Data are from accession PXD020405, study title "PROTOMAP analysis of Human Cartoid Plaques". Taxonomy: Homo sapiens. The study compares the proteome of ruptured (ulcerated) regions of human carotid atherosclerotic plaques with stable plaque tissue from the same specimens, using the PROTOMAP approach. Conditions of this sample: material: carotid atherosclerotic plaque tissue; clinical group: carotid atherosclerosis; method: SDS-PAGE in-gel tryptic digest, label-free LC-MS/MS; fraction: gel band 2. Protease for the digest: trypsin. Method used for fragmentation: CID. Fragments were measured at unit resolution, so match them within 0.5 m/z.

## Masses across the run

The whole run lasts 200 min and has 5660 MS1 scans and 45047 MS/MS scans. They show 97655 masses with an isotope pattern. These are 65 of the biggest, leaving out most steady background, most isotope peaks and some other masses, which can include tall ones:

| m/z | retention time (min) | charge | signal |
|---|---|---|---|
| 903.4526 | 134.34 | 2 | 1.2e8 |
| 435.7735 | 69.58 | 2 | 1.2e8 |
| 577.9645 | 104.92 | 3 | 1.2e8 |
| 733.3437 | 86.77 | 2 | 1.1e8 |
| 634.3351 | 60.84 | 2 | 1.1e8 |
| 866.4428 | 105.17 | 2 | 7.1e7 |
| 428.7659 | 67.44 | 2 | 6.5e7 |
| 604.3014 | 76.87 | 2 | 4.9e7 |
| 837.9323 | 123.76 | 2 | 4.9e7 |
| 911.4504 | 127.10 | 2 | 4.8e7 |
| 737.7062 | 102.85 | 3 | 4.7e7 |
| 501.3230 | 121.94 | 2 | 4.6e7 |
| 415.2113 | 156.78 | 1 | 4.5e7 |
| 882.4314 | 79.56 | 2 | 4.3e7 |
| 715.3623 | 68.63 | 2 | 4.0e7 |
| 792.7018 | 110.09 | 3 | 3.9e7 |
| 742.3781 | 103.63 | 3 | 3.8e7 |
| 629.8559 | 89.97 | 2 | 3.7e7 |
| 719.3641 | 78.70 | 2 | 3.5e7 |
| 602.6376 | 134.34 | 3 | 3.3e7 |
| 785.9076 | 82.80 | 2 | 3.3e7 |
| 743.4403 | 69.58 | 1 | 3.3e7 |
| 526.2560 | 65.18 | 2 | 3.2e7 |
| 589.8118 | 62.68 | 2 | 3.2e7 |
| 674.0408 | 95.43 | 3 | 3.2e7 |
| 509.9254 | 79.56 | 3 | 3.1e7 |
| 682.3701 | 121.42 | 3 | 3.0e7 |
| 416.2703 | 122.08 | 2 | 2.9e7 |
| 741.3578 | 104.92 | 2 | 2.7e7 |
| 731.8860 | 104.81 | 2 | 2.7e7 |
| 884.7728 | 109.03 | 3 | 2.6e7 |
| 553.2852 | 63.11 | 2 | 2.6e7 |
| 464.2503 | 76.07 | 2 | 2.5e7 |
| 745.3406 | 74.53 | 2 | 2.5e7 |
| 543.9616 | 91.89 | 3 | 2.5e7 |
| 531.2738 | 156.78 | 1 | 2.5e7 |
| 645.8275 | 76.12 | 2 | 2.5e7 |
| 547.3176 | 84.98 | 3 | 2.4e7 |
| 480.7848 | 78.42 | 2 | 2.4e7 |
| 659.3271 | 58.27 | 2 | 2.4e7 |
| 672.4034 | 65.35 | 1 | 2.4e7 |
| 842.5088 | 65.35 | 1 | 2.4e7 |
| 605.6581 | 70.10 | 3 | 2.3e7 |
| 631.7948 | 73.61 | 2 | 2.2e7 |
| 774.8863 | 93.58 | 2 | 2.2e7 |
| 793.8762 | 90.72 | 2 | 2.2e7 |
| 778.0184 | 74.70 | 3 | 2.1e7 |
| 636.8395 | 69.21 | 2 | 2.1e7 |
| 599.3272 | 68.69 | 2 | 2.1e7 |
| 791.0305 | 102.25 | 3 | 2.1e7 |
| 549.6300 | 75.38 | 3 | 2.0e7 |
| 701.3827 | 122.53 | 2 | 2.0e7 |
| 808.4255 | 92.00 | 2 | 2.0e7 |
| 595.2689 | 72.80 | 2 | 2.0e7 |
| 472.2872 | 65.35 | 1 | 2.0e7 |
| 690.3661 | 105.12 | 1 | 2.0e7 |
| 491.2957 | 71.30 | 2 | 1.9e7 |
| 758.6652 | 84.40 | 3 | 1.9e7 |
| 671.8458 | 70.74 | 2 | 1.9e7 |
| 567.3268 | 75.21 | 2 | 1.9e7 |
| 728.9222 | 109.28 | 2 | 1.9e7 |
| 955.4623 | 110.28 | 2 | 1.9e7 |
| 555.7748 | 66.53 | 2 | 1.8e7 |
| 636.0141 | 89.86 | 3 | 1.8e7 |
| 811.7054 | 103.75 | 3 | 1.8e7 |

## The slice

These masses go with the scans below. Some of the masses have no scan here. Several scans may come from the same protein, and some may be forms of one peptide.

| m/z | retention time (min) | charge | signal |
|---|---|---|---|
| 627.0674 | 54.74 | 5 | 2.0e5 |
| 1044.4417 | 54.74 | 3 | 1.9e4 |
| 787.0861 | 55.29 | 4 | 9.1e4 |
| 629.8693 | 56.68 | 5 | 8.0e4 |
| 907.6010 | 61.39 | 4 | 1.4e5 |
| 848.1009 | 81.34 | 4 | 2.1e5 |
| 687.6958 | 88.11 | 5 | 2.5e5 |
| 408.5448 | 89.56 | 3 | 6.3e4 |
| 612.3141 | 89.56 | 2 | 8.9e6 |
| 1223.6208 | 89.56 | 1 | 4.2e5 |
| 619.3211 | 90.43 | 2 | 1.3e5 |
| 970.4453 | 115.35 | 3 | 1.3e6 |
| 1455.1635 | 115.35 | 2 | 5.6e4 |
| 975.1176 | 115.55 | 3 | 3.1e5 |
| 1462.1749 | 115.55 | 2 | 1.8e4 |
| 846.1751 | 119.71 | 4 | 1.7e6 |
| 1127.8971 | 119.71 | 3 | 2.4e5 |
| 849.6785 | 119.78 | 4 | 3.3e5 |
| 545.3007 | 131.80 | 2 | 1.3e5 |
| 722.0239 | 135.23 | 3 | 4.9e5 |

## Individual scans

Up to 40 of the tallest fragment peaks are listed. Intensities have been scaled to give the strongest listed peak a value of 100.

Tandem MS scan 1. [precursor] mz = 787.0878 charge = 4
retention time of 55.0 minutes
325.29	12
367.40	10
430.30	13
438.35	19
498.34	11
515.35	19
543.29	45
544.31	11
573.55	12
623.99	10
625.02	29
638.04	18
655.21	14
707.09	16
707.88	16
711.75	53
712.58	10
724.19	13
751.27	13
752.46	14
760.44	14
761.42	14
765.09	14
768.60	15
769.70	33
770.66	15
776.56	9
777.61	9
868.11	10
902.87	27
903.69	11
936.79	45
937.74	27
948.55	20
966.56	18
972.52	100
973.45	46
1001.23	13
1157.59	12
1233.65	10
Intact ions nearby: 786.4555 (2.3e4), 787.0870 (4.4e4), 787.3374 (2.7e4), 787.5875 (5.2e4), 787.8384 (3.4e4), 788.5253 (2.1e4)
Fragment matches: {"y10++": 573.55, "y20+++": 769.70, "y17++": 936.79, "b25+++": 972.52, "b17++": 1001.23}
First choice: C[Carbamidomethyl]E[Methyl]HSQALHC[Carbamidomethyl]HPEAC[Carbamidomethyl]GPDATC[Carbamidomethyl]VNRPDGR (less likely, 30%)

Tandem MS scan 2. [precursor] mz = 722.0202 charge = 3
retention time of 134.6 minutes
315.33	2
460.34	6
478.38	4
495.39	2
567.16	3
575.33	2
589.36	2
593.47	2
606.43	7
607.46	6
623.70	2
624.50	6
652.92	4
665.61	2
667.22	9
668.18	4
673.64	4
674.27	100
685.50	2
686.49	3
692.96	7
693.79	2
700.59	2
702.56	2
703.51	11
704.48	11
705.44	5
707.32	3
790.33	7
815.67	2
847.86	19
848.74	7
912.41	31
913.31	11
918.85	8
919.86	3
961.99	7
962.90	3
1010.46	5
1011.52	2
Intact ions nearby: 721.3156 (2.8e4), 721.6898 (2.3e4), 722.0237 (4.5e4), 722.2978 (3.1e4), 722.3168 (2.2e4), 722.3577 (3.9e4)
Fragment matches: none
First choice: no reliable match

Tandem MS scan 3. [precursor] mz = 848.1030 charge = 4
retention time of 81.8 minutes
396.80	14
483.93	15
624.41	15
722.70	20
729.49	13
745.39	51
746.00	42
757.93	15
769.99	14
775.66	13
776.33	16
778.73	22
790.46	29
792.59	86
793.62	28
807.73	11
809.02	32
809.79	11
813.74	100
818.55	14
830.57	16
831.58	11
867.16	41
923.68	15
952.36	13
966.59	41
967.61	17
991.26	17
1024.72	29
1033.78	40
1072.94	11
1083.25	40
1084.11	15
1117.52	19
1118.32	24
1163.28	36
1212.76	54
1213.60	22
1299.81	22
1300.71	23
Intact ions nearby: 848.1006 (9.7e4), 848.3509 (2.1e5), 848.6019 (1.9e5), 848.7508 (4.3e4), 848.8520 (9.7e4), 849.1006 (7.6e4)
Fragment matches: {"y8++": 396.80, "y9++": 483.93, "y6+": 624.41, "y8+": 792.59, "y8+ iso1": 793.62, "b21+++": 809.02, "y9+": 966.59, "y9+ iso1": 967.61, "b27+++ or b18-H2O++": 1024.72, "b18++": 1033.78, "b19++": 1083.25, "b20++": 1163.28, "b21++": 1212.76, "b22++": 1299.81}
First choice: DRPC[Carbamidomethyl]QNGGQC[Carbamidomethyl]HDSESSSYVC[Carbamidomethyl]VC[Propionamide]PAGFTGSR (about even, 40%)

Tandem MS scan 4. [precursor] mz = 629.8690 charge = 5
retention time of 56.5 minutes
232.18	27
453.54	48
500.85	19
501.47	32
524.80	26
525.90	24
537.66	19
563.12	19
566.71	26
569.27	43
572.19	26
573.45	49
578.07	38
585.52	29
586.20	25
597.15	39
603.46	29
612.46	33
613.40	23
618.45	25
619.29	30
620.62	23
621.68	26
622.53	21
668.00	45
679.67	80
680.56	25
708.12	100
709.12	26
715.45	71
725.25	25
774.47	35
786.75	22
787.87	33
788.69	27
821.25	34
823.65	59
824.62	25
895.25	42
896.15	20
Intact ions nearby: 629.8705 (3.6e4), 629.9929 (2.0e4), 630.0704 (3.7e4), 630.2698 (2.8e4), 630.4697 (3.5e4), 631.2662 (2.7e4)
Fragment matches: {"y2+": 232.18, "b13+++": 524.80, "b9++": 569.27, "y10++": 573.45, "b14+++": 578.07, "b15+++": 597.15, "b17+++": 668.00, "y13++": 708.12, "b19+++": 725.25, "b13++": 786.75, "y14++": 787.87, "y15++": 823.65, "b15++": 895.25}
First choice: C[Carbamidomethyl]EHSQALHC[Propionamide]HPEAC[Carbamidomethyl]GPDATC[Carbamidomethyl]VNRPDGR (less likely, 35%)

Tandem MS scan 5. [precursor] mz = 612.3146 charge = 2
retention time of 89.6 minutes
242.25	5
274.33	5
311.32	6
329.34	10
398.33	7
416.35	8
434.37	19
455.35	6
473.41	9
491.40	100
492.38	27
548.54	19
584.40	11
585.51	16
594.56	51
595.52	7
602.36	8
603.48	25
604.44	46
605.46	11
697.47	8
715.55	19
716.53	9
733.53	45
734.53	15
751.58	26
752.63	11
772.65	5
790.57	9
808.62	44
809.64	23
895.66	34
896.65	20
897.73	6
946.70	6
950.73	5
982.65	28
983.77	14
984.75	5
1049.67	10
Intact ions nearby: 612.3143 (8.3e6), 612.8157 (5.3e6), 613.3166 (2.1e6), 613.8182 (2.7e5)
Fragment matches: {"b3+": 242.25, "y2+": 274.33, "b4-H2O+": 311.32, "b4+": 329.34, "b5-H2O+": 398.33, "b5+": 416.35, "y3+": 434.37, "b6-H2O+": 455.35, "b6+ or y4-H2O+": 473.41, "y4+": 491.40, "y4+ iso1": 492.38, "y10++": 548.54, "b7-H2O+": 602.36, "p-H2O++": 603.48, "y5+": 604.44, "y5+ iso1": 605.46, "b8-H2O+": 715.55, "b8-H2O+ iso1": 716.53, "b8+": 733.53, "y6+": 751.58, "y6+ iso1": 752.63, "b9-H2O+": 772.65, "b9+": 790.57, "y7+": 808.62, "y7+ iso1": 809.64, "y8+": 895.66, "y8+ iso1": 896.65, "b10+": 950.73, "y9+": 982.65, "y9+ iso1": 983.77, "b11+": 1049.67}
First choice: AGLSSGFIGC[Carbamidomethyl]VR (almost certain, 99%)

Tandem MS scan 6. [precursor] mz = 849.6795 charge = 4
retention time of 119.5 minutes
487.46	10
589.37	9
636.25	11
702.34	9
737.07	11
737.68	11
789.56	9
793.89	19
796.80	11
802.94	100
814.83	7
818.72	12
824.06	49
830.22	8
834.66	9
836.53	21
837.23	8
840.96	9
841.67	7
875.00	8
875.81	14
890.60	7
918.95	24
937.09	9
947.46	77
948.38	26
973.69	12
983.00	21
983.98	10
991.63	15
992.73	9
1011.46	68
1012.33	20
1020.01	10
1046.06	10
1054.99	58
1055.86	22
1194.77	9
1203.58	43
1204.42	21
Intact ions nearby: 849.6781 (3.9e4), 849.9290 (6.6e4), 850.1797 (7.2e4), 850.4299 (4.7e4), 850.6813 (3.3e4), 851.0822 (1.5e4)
Fragment matches: {"b5+": 589.37, "y13++": 737.07, "b17++": 824.06, "y24-H2O+++": 830.22, "y15++": 875.00, "b8+": 890.60, "y16++": 918.95, "y17++": 947.46, "b9+": 991.63, "b9+ iso1": 992.73, "y19++": 1011.46, "y20++ or b21++": 1054.99, "y23++": 1203.58}
First choice: C[Carbamidomethyl]E[Methyl]EGVTVTTPSLSGAGSYLALPALTNTHHELR (less likely, 20%) or C[Carbamidomethyl]EE[Methyl]GVTVTTPSLSGAGSYLALPALTNTHHELR (less likely, 20%)
The site of the modification is ambiguous.

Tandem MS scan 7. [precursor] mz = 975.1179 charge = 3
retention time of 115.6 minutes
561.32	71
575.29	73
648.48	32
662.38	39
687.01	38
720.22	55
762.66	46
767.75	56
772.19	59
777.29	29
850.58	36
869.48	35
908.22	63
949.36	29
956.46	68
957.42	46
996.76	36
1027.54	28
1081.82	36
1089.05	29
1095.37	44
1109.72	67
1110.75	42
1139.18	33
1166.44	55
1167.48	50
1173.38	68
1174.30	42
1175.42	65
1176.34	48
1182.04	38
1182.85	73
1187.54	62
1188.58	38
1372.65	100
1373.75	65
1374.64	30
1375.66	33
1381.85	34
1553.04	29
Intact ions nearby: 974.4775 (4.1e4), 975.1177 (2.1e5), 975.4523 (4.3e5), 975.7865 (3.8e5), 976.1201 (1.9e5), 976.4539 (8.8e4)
Fragment matches: {"y4+": 561.32, "y5+": 648.48, "y11++": 687.01, "b13++": 720.22, "y13++": 772.19, "y7+": 850.58, "y16++": 908.22, "b17++": 956.46, "b8+": 996.76, "y19++": 1081.82, "b19++": 1095.37, "b9+": 1109.72, "b9+ iso1": 1110.75, "b21++": 1182.04, "y9+": 1187.54, "y9+ iso1": 1188.58, "y11+": 1372.65, "y11+ iso1": 1373.75, "b12+": 1381.85}
First choice: RLDLTYSFLGSQGIGQC[Propionamide]YDSSPC[Carbamidomethyl]ER (highly likely, 85%)

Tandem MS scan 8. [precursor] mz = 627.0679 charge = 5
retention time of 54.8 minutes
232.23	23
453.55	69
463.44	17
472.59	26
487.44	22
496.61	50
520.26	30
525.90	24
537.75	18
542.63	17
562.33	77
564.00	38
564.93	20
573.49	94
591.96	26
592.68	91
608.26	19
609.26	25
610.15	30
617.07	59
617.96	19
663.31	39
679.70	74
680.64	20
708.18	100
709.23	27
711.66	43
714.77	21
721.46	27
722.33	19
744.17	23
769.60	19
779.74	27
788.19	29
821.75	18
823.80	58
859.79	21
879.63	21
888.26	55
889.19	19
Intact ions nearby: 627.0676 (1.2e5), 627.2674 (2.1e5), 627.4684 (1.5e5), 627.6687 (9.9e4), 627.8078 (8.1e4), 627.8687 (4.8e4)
Fragment matches: {"y2+": 232.23, "y13+++": 472.59, "y8++": 487.44, "b13+++": 520.26, "y14+++": 525.90, "y9++": 537.75, "b9++": 562.33, "b14+++ or y10++": 573.49, "y16+++ or b15+++": 592.68, "b17+++": 663.31, "b11++ or y12++": 679.70, "y13++": 708.18, "y20+++": 769.60, "y14++": 788.19, "y15++": 823.80, "b14++": 859.79, "y16++ or b15++": 888.26}
First choice: C[Carbamidomethyl]EHSQALHC[Carbamidomethyl]HPEAC[Carbamidomethyl]GPDATC[Carbamidomethyl]VNRPDGR (highly likely, 90%)

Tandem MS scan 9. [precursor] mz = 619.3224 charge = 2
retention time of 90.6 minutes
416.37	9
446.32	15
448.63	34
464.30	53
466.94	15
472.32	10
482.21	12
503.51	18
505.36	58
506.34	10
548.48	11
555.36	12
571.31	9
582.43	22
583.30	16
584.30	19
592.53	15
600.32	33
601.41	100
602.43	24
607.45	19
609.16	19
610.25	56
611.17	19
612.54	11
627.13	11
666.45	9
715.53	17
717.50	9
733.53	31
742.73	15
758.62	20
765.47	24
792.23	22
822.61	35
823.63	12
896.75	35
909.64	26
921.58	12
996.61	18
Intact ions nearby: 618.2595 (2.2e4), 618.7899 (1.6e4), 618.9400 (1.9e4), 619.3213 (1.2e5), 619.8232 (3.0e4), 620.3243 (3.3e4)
Relative to scan 5, the neutral mass is about 14.02 Da heavier. Recurring here: that scan's b5+ and b8+. Shifted by that mass: that scan's y3+ to 448.63, y4+ to 505.36, y6+ to 765.47, y7+ to 822.61, y8+ to 909.64.
Fragment matches: {"b5+": 416.37, "y3+": 448.63, "y4+": 505.36, "y4+ iso1": 506.34, "y5-H2O+": 600.32, "p-H2O++": 610.25, "b8-H2O+": 715.53, "b8+": 733.53, "y6+": 765.47, "y7+": 822.61, "y7+ iso1": 823.63, "y8+": 909.64, "y9+": 996.61}
First choice: AGLSSGFIGC[Propionamide]VR (more likely than not, 70%)

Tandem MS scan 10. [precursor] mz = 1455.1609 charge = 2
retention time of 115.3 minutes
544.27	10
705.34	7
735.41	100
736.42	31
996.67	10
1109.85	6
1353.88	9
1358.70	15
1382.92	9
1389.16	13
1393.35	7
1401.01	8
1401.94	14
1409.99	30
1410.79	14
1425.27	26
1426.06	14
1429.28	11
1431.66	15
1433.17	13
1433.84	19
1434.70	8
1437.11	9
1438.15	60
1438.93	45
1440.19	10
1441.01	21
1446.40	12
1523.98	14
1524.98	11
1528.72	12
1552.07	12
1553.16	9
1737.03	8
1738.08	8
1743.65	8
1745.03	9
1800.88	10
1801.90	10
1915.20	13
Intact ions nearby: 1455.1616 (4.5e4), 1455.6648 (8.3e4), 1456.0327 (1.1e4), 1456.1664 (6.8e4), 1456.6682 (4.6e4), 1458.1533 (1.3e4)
Compared with scan 7, this peptide measures about 14.02 Da lighter. Recurring here: scan 7's b8+ and b9+. Shifted by that mass: that scan's y11+ to 1358.70.
Fragment matches: {"y4-NH3+": 544.27, "y6+": 735.41, "y6+ iso1": 736.42, "b8+": 996.67, "b9+": 1109.85, "a12+": 1353.88, "y11+": 1358.70, "p-H2O++": 1446.40, "a14+": 1523.98, "y13+": 1528.72, "b14+": 1552.07, "b14+ iso1": 1553.16, "b16+": 1737.03, "b16+ iso1": 1738.08, "y15+": 1743.65, "y16+": 1800.88, "y16+ iso1": 1801.90}
First choice: RLDLTYSFLGSQGIGQC[Carbamidomethyl]YDSSPC[Carbamidomethyl]ER (highly likely, 90%)

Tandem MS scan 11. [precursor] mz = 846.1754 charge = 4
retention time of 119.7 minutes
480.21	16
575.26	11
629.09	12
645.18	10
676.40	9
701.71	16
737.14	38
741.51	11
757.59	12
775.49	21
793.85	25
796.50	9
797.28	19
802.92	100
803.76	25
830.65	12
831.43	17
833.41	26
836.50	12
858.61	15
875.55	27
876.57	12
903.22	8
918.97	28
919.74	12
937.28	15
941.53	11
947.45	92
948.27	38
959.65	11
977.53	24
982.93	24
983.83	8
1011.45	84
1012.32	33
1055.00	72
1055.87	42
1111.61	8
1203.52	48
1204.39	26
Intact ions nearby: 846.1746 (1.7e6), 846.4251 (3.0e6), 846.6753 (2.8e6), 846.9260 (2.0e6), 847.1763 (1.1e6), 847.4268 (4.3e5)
Fragment matches: {"b5+": 575.26, "b6+": 676.40, "y13++": 737.14, "b7+ or y6-NH3+": 775.49, "y23+++": 802.92, "y24+++": 836.50, "y16++": 918.97, "y17++": 947.45, "b9+": 977.53, "y19++": 1011.45, "y20++": 1055.00, "y23++": 1203.52}
First choice: C[Carbamidomethyl]EEGVTVTTPSLSGAGSYLALPALTNTHHELR (highly likely, 90%)

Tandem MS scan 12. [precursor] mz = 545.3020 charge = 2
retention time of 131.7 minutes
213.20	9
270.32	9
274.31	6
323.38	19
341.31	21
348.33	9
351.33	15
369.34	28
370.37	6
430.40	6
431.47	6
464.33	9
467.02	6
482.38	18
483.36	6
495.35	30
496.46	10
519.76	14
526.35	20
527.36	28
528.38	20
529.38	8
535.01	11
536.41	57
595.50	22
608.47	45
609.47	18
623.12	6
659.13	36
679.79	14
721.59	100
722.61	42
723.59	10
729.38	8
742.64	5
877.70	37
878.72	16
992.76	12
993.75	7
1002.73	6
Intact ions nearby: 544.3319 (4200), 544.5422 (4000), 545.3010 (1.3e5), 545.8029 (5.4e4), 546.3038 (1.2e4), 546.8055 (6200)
Fragment matches: {"b2+": 213.20, "b3+": 270.32, "a4+": 341.31, "y4+": 348.33, "b4-H2O+": 351.33, "b4+": 369.34, "b4+ iso1": 370.37, "y9-H2O++": 430.40, "b5-H2O+": 464.33, "b5+": 482.38, "b5+ iso1": 483.36, "y5+": 495.35, "y5+ iso1": 496.46, "p-H2O++": 536.41, "b6+": 595.50, "y6+": 608.47, "y6+ iso1": 609.47, "y7+": 721.59, "y7+ iso1": 722.61, "b7+": 742.64, "y9+": 877.70, "y9+ iso1": 878.72, "y10+": 992.76, "y10+ iso1": 993.75}
First choice: PDGVLLFSGGK (almost certain, 99%)

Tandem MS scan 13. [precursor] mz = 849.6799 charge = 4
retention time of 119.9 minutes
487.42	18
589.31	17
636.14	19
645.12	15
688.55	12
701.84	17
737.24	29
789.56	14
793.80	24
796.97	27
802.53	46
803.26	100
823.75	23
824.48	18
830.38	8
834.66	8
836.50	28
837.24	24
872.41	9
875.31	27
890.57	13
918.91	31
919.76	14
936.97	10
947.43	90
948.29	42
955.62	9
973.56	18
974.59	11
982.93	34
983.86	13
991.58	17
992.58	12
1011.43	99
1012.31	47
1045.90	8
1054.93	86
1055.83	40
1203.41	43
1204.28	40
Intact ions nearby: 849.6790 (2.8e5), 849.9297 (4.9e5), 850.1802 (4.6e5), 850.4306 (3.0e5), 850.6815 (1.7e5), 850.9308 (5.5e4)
Fragment matches: {"b5+": 589.31, "y11++ or b12++": 645.12, "y23+++": 802.53, "b17++": 824.48, "y24+++": 836.50, "b8-H2O+": 872.41, "b8+": 890.57, "y16++": 918.91, "y17++": 947.43, "y18-H2O++ or b9-H2O+": 973.56, "y18++": 982.93, "b9+": 991.58, "b9+ iso1": 992.58, "y19++": 1011.43, "y20++ or b21++": 1054.93, "y23++": 1203.41}
First choice: C[Carbamidomethyl]E[Methyl]EGVTVTTPSLSGAGSYLALPALTNTHHELR (less likely, 20%) or C[Carbamidomethyl]EE[Methyl]GVTVTTPSLSGAGSYLALPALTNTHHELR (less likely, 20%)
The site of the modification is ambiguous.

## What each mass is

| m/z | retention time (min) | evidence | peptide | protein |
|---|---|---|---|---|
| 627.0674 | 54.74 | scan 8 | C[Carbamidomethyl]EHSQALHC[Carbamidomethyl]HPEAC[Carbamidomethyl]GPDATC[Carbamidomethyl]VNRPDGR | HSPG2 |
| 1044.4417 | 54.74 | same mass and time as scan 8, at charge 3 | C[Carbamidomethyl]EHSQALHC[Carbamidomethyl]HPEAC[Carbamidomethyl]GPDATC[Carbamidomethyl]VNRPDGR | HSPG2 |
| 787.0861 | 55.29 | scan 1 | C[Carbamidomethyl]E[Methyl]HSQALHC[Carbamidomethyl]HPEAC[Carbamidomethyl]GPDATC[Carbamidomethyl]VNRPDGR (only a guess) | HSPG2, if the peptide is right |
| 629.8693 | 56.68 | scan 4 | C[Carbamidomethyl]EHSQALHC[Propionamide]HPEAC[Carbamidomethyl]GPDATC[Carbamidomethyl]VNRPDGR (only a guess) | HSPG2, if the peptide is right |
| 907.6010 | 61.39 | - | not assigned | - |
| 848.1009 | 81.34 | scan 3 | DRPC[Carbamidomethyl]QNGGQC[Carbamidomethyl]HDSESSSYVC[Carbamidomethyl]VC[Propionamide]PAGFTGSR (only a guess) | HSPG2, if the peptide is right |
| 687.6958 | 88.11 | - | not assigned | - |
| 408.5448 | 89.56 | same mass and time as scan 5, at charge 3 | AGLSSGFIGC[Carbamidomethyl]VR | HSPG2 |
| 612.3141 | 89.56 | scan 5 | AGLSSGFIGC[Carbamidomethyl]VR | HSPG2 |
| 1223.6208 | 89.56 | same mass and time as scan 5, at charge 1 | AGLSSGFIGC[Carbamidomethyl]VR | HSPG2 |
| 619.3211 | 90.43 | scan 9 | AGLSSGFIGC[Propionamide]VR (uncertain) | HSPG2, if the peptide is right |
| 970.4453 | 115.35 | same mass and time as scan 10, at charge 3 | RLDLTYSFLGSQGIGQC[Carbamidomethyl]YDSSPC[Carbamidomethyl]ER | HSPG2 |
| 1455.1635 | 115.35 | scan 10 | RLDLTYSFLGSQGIGQC[Carbamidomethyl]YDSSPC[Carbamidomethyl]ER | HSPG2 |
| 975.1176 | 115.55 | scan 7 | RLDLTYSFLGSQGIGQC[Propionamide]YDSSPC[Carbamidomethyl]ER | HSPG2 |
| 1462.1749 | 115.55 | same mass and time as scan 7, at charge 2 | RLDLTYSFLGSQGIGQC[Propionamide]YDSSPC[Carbamidomethyl]ER | HSPG2 |
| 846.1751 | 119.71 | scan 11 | C[Carbamidomethyl]EEGVTVTTPSLSGAGSYLALPALTNTHHELR | HSPG2 |
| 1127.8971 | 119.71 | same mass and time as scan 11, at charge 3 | C[Carbamidomethyl]EEGVTVTTPSLSGAGSYLALPALTNTHHELR | HSPG2 |
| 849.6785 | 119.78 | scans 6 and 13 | C[Carbamidomethyl]E[Methyl]EGVTVTTPSLSGAGSYLALPALTNTHHELR (only a guess) | HSPG2, if the peptide is right |
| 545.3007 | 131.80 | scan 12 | PDGVLLFSGGK | HSPG2 |
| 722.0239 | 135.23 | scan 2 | not assigned | - |

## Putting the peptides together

- Scans 5, 7, 8, 10, 11 and 12: 5 peptides of Basement membrane-specific heparan sulfate proteoglycan core protein (HSPG2, P98160). These scans cover residues 3810-3821, 3880-3906, 3921-3952, 3962-3972 and 4086-4110 of its 4391 residues. Scans 1, 3, 4, 6, 9 and 13 may belong here too.